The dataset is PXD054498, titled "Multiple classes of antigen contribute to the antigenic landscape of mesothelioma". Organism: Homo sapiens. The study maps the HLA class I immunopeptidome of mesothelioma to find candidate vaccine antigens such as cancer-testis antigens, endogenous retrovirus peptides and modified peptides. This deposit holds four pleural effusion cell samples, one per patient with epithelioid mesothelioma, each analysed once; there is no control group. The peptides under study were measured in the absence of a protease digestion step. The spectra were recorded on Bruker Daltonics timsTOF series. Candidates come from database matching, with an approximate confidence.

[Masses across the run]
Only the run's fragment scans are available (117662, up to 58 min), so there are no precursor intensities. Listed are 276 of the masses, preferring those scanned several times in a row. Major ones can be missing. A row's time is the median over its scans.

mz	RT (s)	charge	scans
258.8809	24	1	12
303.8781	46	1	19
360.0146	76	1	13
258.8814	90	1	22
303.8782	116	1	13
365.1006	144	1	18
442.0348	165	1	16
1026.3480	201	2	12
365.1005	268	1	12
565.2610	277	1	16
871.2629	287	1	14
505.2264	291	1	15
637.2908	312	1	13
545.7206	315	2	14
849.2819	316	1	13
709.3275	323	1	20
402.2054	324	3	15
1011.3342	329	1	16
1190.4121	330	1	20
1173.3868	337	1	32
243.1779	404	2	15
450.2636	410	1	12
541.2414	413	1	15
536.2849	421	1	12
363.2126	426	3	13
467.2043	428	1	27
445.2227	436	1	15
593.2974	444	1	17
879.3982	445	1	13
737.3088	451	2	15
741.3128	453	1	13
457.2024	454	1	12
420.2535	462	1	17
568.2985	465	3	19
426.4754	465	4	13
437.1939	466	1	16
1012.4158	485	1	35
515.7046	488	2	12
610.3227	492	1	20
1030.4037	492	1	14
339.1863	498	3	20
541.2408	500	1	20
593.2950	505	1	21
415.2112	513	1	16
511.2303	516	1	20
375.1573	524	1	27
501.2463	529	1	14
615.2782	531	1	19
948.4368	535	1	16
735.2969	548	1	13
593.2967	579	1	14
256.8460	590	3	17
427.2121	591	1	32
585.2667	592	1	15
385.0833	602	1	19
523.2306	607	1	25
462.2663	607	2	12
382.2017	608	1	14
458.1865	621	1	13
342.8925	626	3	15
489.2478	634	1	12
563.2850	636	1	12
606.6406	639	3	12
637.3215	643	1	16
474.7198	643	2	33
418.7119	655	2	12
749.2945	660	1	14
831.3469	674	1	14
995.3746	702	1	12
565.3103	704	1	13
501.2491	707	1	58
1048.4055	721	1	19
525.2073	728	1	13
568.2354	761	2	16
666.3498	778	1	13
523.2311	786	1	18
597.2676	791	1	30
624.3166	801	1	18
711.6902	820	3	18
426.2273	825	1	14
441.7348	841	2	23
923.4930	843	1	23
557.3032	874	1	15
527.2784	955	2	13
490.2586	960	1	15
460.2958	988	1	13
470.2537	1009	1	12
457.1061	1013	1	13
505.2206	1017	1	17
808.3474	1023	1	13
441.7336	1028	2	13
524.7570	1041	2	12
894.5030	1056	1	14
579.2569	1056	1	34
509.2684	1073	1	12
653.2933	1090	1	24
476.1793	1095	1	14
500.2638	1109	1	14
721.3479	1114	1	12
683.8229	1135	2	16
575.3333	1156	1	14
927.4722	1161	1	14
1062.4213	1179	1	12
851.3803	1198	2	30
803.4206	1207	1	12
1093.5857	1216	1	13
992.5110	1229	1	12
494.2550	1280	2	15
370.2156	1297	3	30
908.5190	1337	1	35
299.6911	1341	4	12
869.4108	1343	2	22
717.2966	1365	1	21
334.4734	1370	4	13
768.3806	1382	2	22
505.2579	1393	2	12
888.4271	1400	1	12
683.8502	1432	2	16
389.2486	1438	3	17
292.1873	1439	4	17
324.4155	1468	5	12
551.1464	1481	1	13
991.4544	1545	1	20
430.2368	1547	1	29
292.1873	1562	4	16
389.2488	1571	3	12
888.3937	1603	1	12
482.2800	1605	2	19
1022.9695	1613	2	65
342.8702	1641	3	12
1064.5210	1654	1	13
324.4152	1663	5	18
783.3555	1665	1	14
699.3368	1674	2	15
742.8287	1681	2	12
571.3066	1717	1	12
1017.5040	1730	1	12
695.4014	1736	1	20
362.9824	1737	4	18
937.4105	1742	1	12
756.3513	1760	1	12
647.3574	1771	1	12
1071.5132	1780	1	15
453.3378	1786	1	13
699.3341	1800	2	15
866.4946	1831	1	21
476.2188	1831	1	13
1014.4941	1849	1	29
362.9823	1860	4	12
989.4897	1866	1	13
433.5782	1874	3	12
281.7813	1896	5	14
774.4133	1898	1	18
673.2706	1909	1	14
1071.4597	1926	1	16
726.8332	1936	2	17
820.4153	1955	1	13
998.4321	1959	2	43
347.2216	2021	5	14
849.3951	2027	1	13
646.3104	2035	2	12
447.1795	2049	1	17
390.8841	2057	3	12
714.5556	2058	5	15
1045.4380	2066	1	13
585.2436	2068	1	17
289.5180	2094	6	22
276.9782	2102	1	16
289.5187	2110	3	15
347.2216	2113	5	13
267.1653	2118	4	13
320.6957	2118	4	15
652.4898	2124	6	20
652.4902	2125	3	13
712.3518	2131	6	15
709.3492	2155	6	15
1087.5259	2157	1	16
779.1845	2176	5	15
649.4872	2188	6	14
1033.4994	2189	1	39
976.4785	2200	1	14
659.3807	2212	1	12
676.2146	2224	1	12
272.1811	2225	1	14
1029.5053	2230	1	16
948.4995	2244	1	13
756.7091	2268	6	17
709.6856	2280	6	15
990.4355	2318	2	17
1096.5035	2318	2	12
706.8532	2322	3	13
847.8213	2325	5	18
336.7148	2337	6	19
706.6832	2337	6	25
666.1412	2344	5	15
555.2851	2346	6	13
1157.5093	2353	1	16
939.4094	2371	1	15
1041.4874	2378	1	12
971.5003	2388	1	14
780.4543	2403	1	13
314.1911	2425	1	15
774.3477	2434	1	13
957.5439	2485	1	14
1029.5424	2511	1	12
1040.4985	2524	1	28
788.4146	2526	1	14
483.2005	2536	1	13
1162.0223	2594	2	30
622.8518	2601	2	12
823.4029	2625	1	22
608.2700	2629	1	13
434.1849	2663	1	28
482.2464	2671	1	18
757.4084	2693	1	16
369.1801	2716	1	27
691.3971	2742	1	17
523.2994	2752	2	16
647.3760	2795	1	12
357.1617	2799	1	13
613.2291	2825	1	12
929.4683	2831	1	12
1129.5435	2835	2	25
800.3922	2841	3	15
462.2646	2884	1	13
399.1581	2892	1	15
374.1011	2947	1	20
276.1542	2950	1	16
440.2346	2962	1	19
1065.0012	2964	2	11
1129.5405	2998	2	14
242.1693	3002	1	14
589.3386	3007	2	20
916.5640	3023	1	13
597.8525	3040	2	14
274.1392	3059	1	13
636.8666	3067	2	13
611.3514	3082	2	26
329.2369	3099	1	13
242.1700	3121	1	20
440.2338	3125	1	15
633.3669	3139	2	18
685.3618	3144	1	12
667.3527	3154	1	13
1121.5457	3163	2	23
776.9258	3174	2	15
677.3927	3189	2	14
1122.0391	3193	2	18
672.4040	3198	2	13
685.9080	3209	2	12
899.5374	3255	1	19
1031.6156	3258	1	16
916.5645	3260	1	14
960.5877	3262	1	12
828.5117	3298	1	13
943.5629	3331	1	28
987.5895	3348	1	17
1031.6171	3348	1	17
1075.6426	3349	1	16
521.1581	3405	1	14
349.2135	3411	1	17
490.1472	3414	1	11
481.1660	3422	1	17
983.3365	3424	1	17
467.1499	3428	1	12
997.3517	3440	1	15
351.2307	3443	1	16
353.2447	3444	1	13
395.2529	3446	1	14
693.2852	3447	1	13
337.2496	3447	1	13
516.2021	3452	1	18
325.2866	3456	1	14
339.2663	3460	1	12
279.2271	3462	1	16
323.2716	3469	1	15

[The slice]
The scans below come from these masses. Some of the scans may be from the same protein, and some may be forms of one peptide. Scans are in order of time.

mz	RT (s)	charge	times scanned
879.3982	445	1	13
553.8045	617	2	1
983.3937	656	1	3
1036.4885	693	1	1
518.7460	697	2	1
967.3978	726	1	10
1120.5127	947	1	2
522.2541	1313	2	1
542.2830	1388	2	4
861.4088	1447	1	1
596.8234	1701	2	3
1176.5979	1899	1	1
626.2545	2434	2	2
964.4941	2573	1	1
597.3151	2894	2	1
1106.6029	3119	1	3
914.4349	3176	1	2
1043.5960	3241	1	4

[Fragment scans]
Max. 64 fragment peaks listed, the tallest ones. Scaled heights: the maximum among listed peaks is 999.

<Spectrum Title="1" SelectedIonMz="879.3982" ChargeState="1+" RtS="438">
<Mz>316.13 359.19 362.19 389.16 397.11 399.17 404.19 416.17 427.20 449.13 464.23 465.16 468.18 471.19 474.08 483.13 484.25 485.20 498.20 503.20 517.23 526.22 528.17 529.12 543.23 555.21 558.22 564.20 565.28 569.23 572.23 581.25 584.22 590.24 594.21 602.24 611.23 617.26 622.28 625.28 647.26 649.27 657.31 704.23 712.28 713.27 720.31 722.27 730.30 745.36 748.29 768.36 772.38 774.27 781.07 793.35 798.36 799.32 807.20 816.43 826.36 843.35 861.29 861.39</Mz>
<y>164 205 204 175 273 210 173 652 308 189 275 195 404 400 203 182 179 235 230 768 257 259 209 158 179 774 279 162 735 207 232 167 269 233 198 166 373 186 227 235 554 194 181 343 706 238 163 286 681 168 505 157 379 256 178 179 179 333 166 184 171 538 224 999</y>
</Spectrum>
Possible sequences:
* GEQTSSGTL [99%]
Fragment annotation: y4-H2O at 359.19, b4 at 416.17, y5 at 464.23, b5-H2O at 485.20, b5 at 503.20, y6 at 565.28, b6-H2O at 572.23, b6 at 590.24, b7 at 647.26, a8 at 720.31, b8-H2O at 730.30, b8 at 748.29, prec-H2O at 861.39

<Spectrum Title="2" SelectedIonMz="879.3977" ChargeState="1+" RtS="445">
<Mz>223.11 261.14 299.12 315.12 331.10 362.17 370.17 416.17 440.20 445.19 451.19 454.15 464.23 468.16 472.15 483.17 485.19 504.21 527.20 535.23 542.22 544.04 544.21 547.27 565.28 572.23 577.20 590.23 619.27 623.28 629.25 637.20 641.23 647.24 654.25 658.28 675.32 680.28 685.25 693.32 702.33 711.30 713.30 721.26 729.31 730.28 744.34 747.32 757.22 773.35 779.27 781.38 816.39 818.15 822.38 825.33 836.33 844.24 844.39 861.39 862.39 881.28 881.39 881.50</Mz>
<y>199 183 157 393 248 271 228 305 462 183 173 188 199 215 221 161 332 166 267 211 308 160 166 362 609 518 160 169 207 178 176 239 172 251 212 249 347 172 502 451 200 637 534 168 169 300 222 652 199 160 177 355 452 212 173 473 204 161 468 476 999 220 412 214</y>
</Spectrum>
Same precursor as scan 1 and at about the same time. Recurring here: that scan's b4, b6, y5 and y6.
Possible sequences:
* GEQTSSGTL [99%]
Fragment annotation: b3 at 315.12, b4 at 416.17, y5 at 464.23, b5-H2O at 485.19, y6-H2O at 547.27, y6 at 565.28, b6-H2O at 572.23, b6 at 590.23, b7-H2O at 629.25, b7 at 647.24, y7-H2O at 675.32, y7 at 693.32, b8-H2O at 730.28, y8 at 822.38, prec-H2O at 861.39, prec-NH3 at 862.39

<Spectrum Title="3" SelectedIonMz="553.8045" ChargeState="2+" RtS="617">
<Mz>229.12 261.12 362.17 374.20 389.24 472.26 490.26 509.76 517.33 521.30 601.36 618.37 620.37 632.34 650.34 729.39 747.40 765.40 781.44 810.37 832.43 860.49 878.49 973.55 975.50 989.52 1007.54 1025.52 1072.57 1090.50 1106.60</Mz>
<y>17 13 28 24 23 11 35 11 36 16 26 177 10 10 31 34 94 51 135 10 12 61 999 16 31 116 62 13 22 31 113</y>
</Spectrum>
Possible sequences:
* VEPYTKKEL [99%]
Fragment annotation: b2 at 229.12, internal-PY at 261.12, internal-PYT at 362.17, y3 at 389.24, internal-PYTK at 490.26, y4 at 517.33, internal-YTKK at 521.30, y5-NH3 at 601.36, y5 at 618.37, internal-PYTKKE at 747.40, y6 at 781.44, y7-H2O at 860.49, y7 at 878.49, b8 at 975.50, y8-H2O at 989.52, y8 at 1007.54, prec at 1106.60

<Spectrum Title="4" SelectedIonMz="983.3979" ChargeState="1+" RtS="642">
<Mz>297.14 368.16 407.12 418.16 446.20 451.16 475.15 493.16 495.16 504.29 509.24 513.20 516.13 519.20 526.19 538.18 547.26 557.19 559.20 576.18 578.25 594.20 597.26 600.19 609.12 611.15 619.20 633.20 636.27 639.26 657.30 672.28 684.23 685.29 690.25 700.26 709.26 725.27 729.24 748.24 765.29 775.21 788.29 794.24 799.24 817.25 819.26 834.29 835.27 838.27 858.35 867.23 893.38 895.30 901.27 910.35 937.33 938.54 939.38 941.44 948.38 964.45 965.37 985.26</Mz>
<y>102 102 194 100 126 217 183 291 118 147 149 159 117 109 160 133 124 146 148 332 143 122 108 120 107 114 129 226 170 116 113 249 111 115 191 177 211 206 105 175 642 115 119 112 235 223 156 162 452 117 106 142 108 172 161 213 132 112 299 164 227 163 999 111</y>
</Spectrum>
Possible sequences:
* M[Oxidation]EESTNGSL [90%]
Fragment annotation: b4-H2O at 475.15, b4 at 493.16, b5-H2O at 576.18, b5 at 594.20, b6-H2O at 690.25, b7-NH3 at 748.24, b7 at 765.29, b8-H2O at 834.29, b8-NH3 at 835.27, prec-H2O at 965.37

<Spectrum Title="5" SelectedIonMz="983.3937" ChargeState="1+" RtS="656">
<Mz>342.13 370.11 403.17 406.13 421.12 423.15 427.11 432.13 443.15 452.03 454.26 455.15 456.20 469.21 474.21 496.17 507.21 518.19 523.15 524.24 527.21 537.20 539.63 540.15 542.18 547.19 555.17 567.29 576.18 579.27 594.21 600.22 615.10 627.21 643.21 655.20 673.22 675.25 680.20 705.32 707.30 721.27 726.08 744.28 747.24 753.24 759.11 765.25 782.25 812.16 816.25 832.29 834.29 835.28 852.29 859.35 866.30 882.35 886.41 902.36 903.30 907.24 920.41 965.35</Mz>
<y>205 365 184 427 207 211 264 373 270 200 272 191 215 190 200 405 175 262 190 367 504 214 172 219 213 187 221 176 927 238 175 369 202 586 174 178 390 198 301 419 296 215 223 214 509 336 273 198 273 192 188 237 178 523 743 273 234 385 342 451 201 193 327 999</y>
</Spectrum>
Possible sequences:
* M[Oxidation]EESTNGSL [99%]
Fragment annotation: b3-CH4SO at 342.13, b3 at 406.13, y5-NH3 at 474.21, b5-H2O at 576.18, b5 at 594.21, y7 at 707.30, b7-H2O at 747.24, b7 at 765.25, b8-H2O at 834.29, b8-NH3 at 835.28, b8 at 852.29, prec-H2O at 965.35

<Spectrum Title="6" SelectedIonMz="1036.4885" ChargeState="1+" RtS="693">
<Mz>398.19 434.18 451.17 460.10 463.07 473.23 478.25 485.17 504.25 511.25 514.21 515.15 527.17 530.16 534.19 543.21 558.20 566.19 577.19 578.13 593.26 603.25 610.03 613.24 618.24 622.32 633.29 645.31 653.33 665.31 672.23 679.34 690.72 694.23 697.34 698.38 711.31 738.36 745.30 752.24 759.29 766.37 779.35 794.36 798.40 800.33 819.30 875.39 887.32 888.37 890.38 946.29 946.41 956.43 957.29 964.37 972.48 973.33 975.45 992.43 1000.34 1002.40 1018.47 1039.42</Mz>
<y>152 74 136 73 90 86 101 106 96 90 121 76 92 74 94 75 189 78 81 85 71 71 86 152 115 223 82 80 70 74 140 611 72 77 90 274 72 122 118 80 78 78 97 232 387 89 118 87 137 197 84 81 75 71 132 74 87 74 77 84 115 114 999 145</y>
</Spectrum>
Possible sequences:
* ELDGPKGTGY [99%]
Fragment annotation: y6 at 622.32, y7 at 679.34, b7 at 697.34, y8 at 794.36, b8 at 798.40, y9-NH3 at 890.38, prec-H2O at 1018.47

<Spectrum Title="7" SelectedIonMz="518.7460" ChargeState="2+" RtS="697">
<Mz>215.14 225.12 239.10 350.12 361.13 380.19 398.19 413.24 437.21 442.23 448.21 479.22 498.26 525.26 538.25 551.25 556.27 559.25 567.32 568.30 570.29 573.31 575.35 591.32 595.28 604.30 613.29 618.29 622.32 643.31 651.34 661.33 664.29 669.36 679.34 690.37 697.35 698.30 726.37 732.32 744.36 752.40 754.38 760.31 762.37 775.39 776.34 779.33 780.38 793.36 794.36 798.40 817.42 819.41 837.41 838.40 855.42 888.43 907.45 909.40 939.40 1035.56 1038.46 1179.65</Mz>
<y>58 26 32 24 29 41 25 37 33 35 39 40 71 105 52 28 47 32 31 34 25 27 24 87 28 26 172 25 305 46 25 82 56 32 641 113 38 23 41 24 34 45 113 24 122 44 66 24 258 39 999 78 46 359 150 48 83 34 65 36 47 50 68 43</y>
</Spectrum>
Same neutral mass as scan 6, in a different charge state and at about the same time. The peaks in common include that scan's b7, b8, y6, y7 and y8.
Possible sequences:
* ELDGPKGTGY [99%]
Fragment annotation: a2 at 215.14, b2-H2O at 225.12, y2 at 239.10, y5 at 525.26, y6-H2O at 604.30, y6 at 622.32, y7-H2O at 661.33, a7 at 669.36, y7 at 679.34, b7 at 697.35, y8-H2O at 776.34, b8-H2O at 780.38, y8 at 794.36, b8 at 798.40, b9-H2O at 837.41, b9-NH3 at 838.40, b9 at 855.42, y9 at 907.45

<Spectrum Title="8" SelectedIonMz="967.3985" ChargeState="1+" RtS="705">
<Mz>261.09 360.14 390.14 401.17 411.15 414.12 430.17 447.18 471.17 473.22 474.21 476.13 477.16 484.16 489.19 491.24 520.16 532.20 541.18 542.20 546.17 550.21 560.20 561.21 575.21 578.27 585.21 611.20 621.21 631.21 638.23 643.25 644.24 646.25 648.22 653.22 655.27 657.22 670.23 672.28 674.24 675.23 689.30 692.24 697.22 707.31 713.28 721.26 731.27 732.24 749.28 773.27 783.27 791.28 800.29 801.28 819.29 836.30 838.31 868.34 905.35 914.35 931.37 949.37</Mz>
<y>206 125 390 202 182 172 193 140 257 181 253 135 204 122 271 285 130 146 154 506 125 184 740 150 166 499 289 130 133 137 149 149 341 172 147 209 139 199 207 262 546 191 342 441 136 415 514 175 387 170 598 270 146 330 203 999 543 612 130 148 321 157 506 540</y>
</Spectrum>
Possible sequences:
* MEESTNGSL [99%]
Fragment annotation: b2 at 261.09, internal-STNG at 360.14, y5-H2O at 473.22, y5-NH3 at 474.21, b4 at 477.16, y5 at 491.24, b5-H2O at 560.20, y6 at 578.27, b6-H2O at 674.24, b6-NH3 at 675.23, y7-H2O at 689.30, b6 at 692.24, y7 at 707.31, b7-H2O at 731.27, b7-NH3 at 732.24, b7 at 749.28, b8-NH3 at 819.29, b8 at 836.30, prec-H2O at 949.37

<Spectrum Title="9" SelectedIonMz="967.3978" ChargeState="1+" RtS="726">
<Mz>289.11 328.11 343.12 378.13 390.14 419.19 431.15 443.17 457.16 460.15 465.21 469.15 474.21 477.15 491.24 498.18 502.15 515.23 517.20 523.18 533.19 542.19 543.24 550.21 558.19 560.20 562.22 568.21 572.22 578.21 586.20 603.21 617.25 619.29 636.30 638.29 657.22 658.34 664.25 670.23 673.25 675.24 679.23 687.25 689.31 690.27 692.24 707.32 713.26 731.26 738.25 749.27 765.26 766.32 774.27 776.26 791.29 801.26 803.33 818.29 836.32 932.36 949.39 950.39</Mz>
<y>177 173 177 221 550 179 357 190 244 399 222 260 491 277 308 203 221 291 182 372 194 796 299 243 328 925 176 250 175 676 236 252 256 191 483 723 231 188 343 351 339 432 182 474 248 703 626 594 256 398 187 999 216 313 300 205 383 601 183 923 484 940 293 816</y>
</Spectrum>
The same precursor as scan 8 and at about the same time. The peaks in common include that scan's b4, b6, b7, b8, y5 and y7.
Possible sequences:
* MEESTNGSL [99%]
Fragment annotation: b3 at 390.14, y5-NH3 at 474.21, b4 at 477.15, y5 at 491.24, a5 at 550.21, b5-H2O at 560.20, b5 at 578.21, a6 at 664.25, b6-NH3 at 675.24, y7-H2O at 689.31, y7-NH3 at 690.27, b6 at 692.24, y7 at 707.32, b7-H2O at 731.26, b7 at 749.27, b8-H2O at 818.29, b8 at 836.32, prec-H2O at 949.39, prec-NH3 at 950.39

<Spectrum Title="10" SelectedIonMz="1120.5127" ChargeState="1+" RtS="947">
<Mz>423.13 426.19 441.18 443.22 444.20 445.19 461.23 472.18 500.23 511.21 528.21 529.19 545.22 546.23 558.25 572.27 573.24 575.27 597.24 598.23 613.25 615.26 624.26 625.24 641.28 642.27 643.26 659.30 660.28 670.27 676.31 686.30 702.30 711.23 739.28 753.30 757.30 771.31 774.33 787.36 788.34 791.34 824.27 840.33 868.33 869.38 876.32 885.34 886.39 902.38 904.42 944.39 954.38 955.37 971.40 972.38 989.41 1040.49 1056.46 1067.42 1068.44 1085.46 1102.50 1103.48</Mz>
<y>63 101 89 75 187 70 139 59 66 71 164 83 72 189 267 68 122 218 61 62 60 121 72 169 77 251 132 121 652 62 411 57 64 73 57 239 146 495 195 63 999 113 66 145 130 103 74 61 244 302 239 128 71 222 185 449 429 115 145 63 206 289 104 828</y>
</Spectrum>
Possible sequences:
* SEIDTNQNSL [99%]
Fragment annotation: y4-H2O at 443.22, internal-IDTN at 444.20, b4 at 445.19, y4 at 461.23, b5 at 546.23, y5-NH3 at 558.25, y5 at 575.27, b6-H2O at 642.27, b6-NH3 at 643.26, y6-NH3 at 659.30, b6 at 660.28, y6 at 676.31, b7-NH3 at 771.31, b7 at 788.34, y7 at 791.34, b8-NH3 at 885.34, b8 at 902.38, y8 at 904.42, b9-H2O at 971.40, b9-NH3 at 972.38, b9 at 989.41, prec-H2O at 1102.50, prec-NH3 at 1103.48

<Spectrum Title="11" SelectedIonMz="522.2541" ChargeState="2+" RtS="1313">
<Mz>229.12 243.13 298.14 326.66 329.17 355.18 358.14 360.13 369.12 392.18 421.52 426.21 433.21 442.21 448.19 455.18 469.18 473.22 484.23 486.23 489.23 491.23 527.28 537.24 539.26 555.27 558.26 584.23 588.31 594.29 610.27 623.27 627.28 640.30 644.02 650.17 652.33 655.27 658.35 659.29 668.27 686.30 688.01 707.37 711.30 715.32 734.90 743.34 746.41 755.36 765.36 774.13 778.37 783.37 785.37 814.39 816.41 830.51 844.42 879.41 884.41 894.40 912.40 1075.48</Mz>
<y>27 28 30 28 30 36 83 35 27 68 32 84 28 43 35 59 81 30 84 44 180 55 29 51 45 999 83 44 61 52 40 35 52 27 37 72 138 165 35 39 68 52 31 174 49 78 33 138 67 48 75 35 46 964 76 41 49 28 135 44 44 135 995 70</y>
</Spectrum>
Possible sequences:
* KEAPEPMEL [99%]
Fragment annotation: y2-H2O at 243.13, internal-EAP at 298.14, b6++ at 326.66, b3 at 329.17, internal-EPM at 358.14, y3 at 392.18, b4 at 426.21, b8-NH3++ at 448.19, internal-PEPM at 455.18, y4 at 489.23, a5 at 527.28, b5-H2O at 537.24, b5 at 555.27, internal-PEPME at 584.23, b6 at 652.33, y6 at 715.32, a7 at 755.36, b7-H2O at 765.36, b7 at 783.37, a8 at 884.41, b8-H2O at 894.40, b8 at 912.40

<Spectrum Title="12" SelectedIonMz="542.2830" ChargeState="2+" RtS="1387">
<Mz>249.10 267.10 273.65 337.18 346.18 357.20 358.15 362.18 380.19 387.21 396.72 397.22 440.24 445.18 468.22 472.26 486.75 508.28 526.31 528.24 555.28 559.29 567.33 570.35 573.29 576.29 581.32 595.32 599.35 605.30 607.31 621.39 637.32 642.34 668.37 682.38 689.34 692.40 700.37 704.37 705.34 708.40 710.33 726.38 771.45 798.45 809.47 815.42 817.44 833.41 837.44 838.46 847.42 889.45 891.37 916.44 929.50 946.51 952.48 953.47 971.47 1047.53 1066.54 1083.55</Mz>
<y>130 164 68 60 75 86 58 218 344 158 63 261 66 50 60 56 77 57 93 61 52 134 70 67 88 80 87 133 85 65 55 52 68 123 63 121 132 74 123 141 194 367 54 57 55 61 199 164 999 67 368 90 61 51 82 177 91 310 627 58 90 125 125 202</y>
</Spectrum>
Possible sequences:
* HEIKSLEDL [99%]
Fragment annotation: b2-H2O at 249.10, b2 at 267.10, b6-NH3++ at 346.18, y3-H2O at 358.15, b3-H2O at 362.18, b3 at 380.19, internal-SLED at 445.18, b8-NH3++ at 468.22, b4 at 508.28, y5 at 576.29, b5 at 595.32, y6 at 704.37, b6 at 708.40, y7 at 817.44, b7 at 837.44, y8-NH3 at 929.50, y8 at 946.51, b8 at 952.48, prec at 1083.55

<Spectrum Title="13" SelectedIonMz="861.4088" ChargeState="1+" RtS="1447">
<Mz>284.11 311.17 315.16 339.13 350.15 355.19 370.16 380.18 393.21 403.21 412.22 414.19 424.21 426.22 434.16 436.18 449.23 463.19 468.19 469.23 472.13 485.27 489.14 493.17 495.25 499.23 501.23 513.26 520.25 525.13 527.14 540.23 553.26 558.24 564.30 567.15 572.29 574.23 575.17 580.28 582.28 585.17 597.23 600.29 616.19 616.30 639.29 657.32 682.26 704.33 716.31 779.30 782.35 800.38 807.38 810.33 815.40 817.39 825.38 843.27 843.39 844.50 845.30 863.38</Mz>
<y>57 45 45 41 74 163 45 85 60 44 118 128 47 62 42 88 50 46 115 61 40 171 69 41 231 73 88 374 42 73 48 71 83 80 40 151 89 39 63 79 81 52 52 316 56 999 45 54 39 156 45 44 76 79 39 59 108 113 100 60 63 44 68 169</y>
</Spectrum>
Possible sequences:
* GTSPAVSGW [99%]
Fragment annotation: internal-AVSG at 315.16, internal-SPAV at 355.19, internal-PAVSG at 412.22, b5 at 414.19, a6 at 485.27, b6-H2O at 495.25, b6 at 513.26, b7-H2O at 582.28, b7 at 600.29, y6 at 616.30, b8 at 657.32, prec-H2O at 843.39

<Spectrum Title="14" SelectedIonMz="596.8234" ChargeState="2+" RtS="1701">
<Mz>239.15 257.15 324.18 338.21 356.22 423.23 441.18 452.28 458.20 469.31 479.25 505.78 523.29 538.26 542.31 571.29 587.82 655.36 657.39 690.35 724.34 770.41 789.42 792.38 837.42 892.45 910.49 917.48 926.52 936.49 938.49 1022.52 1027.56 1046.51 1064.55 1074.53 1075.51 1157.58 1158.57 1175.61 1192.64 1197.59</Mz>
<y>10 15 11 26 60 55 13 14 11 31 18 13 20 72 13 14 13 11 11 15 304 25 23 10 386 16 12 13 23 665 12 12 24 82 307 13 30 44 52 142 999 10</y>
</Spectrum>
Possible sequences:
* KQVLWDRTF [99%]
Fragment annotation: b2-H2O at 239.15, b2 at 257.15, b3 at 356.22, y3 at 423.23, b4-NH3 at 452.28, internal-WDR at 458.20, b4 at 469.31, y4 at 538.26, internal-LWDR at 571.29, prec-H2O++ at 587.82, y5 at 724.34, b6 at 770.41, y6 at 837.42, b7 at 926.52, y7 at 936.49, b8 at 1027.56, y8 at 1064.55, prec at 1192.64

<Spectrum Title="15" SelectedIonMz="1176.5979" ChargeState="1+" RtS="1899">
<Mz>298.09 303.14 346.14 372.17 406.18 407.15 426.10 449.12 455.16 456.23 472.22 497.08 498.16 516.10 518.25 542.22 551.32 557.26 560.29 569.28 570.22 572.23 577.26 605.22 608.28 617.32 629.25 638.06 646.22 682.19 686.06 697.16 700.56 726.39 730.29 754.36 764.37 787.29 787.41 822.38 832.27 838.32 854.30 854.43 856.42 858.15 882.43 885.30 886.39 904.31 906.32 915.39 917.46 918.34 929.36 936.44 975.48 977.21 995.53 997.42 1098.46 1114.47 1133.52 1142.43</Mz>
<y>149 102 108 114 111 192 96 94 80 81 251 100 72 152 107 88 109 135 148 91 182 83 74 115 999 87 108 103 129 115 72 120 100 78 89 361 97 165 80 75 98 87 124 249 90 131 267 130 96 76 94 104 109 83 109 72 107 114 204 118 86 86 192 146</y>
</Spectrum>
Possible sequences:
* FLEQVHQLY [90%]
Fragment annotation: b4 at 518.25, y4 at 560.29, b5 at 617.32, a6 at 726.39, b6 at 754.36, y6 at 787.41, a7 at 854.43, b7 at 882.43, b8 at 995.53

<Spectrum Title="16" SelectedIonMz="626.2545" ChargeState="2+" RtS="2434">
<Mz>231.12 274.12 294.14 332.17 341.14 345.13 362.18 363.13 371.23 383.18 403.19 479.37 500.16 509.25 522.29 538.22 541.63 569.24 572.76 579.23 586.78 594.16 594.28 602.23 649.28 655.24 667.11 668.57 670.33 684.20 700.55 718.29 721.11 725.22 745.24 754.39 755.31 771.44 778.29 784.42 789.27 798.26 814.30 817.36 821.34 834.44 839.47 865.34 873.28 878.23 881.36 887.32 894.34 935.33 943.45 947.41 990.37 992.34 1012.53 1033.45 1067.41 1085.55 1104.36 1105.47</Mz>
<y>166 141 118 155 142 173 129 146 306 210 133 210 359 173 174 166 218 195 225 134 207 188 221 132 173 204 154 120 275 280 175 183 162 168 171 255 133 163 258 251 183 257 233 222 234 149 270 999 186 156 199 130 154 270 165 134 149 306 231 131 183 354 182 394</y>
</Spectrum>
Possible sequences: no peptide assigned

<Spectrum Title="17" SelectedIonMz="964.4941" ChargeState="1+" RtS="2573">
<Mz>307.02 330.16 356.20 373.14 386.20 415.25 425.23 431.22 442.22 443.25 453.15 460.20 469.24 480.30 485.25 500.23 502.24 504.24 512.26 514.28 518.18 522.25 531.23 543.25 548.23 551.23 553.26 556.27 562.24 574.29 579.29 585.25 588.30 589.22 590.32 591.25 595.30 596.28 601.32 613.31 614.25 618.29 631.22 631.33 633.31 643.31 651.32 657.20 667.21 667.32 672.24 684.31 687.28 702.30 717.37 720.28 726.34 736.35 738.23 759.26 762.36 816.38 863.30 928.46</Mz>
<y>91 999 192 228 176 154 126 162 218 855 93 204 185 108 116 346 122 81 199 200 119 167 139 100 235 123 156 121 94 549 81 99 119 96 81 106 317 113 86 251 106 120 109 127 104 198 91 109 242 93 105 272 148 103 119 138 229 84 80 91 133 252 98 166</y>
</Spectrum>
Possible sequences:
* SELIMSTAL [99%]
Fragment annotation: b3 at 330.16, a4 at 415.25, b4-H2O at 425.23, b4 at 443.25, y5-H2O at 504.24, y5 at 522.25, b5-H2O at 556.27, b5 at 574.29, b6-H2O at 643.31, b7 at 762.36

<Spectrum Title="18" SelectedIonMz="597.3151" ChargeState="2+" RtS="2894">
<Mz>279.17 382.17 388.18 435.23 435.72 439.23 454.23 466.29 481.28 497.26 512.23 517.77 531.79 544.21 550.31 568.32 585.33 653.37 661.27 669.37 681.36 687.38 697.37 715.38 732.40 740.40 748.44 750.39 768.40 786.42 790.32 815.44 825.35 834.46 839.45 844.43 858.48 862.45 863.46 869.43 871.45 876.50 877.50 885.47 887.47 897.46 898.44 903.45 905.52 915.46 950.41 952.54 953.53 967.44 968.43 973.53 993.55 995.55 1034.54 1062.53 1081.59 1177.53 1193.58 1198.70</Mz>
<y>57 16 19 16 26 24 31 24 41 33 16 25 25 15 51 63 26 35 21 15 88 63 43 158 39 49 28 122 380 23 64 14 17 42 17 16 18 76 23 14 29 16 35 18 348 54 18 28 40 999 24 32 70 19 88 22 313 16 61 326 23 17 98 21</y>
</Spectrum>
Possible sequences:
* AEPRNLSFFL [99%]
Fragment annotation: y2 at 279.17, internal-SFF at 382.17, b4 at 454.23, internal-PRNL at 481.28, y8++ at 497.26, internal-PRNLS at 568.32, a6 at 653.37, b6 at 681.36, internal-PRNLSF at 715.38, y6 at 740.40, b7-H2O at 750.39, b7 at 768.40, a8 at 887.47, b8-H2O at 897.46, b8-NH3 at 898.44, b8 at 915.46, y8 at 993.55, a9 at 1034.54, b9 at 1062.53

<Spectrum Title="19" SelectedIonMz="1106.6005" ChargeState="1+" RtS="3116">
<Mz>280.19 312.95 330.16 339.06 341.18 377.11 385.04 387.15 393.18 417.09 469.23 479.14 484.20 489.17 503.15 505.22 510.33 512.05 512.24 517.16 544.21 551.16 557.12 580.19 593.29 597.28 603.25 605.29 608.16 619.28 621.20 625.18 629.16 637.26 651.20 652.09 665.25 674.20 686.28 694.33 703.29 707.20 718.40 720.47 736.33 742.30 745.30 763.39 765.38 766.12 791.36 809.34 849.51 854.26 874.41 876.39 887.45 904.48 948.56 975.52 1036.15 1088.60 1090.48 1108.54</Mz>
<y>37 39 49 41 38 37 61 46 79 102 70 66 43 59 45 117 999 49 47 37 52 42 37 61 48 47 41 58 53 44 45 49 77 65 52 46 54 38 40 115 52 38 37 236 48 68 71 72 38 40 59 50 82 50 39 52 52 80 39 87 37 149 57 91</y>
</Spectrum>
Possible sequences:
* QEEPLPPLAL [95%]
Fragment annotation: b3 at 387.15, internal-EEPL at 469.23, b4 at 484.20, y5 at 510.33, b5 at 597.28, b6 at 694.33, y7 at 720.47, y8 at 849.51, b8-NH3 at 887.45, b8 at 904.48, b9 at 975.52, prec-H2O at 1088.60

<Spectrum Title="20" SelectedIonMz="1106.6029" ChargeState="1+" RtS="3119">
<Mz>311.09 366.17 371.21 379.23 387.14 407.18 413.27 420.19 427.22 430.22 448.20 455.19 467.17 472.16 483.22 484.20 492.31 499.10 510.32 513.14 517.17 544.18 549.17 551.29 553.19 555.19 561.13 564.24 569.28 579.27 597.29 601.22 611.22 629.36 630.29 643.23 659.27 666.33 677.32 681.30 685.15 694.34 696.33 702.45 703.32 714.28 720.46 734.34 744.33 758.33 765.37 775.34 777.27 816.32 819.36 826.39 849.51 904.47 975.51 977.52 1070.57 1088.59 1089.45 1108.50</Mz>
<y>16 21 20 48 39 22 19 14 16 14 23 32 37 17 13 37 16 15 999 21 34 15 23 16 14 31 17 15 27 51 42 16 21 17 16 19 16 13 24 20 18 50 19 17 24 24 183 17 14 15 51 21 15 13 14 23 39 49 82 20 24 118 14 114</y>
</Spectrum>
The same precursor as scan 19 and at about the same time. The peaks in common include that scan's b4, b5, b6, b8, b9, y5, y7 and y8.
Possible sequences:
* QEEPLPPLAL [99%]
Fragment annotation: internal-PPLA at 379.23, b3 at 387.14, y4 at 413.27, b4 at 484.20, y5 at 510.32, a5 at 569.28, b5-H2O at 579.27, b5 at 597.29, a6 at 666.33, b6-NH3 at 677.32, b6 at 694.34, y7 at 720.46, y8 at 849.51, b8 at 904.47, b9 at 975.51, prec-H2O at 1088.59

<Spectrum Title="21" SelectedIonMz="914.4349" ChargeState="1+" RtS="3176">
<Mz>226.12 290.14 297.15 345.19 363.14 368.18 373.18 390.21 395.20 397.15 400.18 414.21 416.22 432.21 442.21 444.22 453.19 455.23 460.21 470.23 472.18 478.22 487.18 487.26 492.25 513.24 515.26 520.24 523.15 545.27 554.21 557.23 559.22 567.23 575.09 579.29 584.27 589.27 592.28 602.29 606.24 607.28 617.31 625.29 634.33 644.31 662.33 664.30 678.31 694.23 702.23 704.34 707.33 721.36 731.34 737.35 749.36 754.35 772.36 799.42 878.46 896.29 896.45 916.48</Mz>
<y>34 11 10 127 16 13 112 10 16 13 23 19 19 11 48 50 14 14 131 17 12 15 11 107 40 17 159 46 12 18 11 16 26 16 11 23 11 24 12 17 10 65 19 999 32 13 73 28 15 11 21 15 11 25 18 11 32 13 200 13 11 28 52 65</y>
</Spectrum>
Possible sequences:
* AAFPGAFSF [99%]
Fragment annotation: internal-PGA at 226.12, b3 at 290.14, internal-AFPG at 373.18, y3 at 400.18, b5 at 444.22, internal-PGAFS at 460.21, a6 at 487.26, b6 at 515.26, y6-H2O at 607.28, y6 at 625.29, a7 at 634.33, b7-H2O at 644.31, b7 at 662.33, a8 at 721.36, b8-H2O at 731.34, b8 at 749.36, y7-H2O at 754.35, y7 at 772.36

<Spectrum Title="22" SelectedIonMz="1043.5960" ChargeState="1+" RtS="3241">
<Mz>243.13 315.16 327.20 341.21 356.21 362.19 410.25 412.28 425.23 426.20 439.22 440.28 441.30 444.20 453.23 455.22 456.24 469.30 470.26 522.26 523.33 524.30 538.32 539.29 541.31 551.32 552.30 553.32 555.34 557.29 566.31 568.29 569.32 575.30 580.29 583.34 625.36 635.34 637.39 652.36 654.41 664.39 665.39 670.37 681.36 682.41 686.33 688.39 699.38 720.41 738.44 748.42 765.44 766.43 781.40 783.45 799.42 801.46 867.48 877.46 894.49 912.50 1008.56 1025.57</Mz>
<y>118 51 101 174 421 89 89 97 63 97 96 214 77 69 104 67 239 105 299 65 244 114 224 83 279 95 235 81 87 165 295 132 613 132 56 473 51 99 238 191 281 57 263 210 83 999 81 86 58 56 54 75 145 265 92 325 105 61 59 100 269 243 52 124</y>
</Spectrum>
Possible sequences:
* IELLNVTEL [99%]
Fragment annotation: b2 at 243.13, internal-NVT at 315.16, internal-LNV at 327.20, internal-LLN at 341.21, b3 at 356.21, y3 at 362.19, internal-LLNV at 440.28, a4 at 441.30, internal-NVTE at 444.20, b4 at 469.30, internal-ELLN at 470.26, a5 at 555.34, y5-H2O at 557.29, b5-NH3 at 566.31, y5 at 575.30, b5 at 583.34, a6 at 654.41, b6-H2O at 664.39, b6-NH3 at 665.39, y6-H2O at 670.37, b6 at 682.41, y6 at 688.39, b7-H2O at 765.44, b7-NH3 at 766.43, b7 at 783.45, y7 at 801.46, b8-H2O at 894.49, b8 at 912.50, prec-H2O at 1025.57

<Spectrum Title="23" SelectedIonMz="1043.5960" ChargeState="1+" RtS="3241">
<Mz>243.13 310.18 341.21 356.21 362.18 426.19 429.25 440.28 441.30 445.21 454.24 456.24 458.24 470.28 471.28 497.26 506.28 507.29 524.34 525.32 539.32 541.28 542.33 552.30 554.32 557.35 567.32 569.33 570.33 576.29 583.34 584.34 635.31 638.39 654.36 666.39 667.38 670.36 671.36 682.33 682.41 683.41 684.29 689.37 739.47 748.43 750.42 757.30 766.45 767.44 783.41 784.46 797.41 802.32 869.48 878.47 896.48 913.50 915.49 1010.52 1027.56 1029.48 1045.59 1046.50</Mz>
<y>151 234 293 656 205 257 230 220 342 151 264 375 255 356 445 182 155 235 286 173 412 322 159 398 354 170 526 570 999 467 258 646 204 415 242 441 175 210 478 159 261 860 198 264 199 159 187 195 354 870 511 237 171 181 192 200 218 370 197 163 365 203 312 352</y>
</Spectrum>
Same precursor as scan 22 and at about the same time. Recurring here: scan 22's b2, b3, b5, b6 and y3.
Possible sequences:
* IELLNVTEL [99%]
Fragment annotation: b2 at 243.13, b3 at 356.21, y3 at 362.18, b5 at 583.34, y6-H2O at 670.36, y6-NH3 at 671.36, b6 at 682.41, b7-NH3 at 766.45, y7-NH3 at 784.46, y8-NH3 at 913.50

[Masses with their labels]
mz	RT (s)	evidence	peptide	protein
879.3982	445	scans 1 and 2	GEQTSSGTL	DAB2
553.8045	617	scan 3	VEPYTKKEL	STAT1
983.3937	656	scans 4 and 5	M[Oxidation]EESTNGSL	STAT1
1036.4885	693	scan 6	ELDGPKGTGY	STAT1
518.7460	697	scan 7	ELDGPKGTGY	STAT1
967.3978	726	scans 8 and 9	MEESTNGSL	STAT1
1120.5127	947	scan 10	SEIDTNQNSL	DAB2
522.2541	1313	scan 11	KEAPEPMEL	STAT1
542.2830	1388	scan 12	HEIKSLEDL	STAT1
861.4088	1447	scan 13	GTSPAVSGW	DAB2
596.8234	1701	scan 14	KQVLWDRTF	STAT1
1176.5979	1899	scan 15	FLEQVHQLY	STAT1
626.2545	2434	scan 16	unlabelled	-
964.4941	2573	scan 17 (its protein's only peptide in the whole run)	SELIMSTAL	SLC4A2 (rests on one peptide)
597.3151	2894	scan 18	AEPRNLSFFL	STAT1
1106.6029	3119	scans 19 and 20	QEEPLPPLAL	GIGYF2
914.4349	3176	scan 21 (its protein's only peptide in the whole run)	AAFPGAFSF	CRB2 (rests on one peptide)
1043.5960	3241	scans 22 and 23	IELLNVTEL	STAT1

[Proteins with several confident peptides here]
- Scans 1, 2, 10 and 13: 3 peptides of Disabled homolog 2 (DAB2, P98082). These scans cover residues 241-250, 547-555 and 671-679 of its 770 residues.
- Scans 3, 4, 5, 6, 7, 8, 9, 11, 12, 14, 15, 18, 22 and 23: 9 peptides of Signal transducer and activator of transcription 1-alpha/beta (STAT1, P42224). These scans cover residues 14-22, 158-166, 218-226, 298-306, 392-400, 479-488, 631-639 and 685-701 of its 750 residues.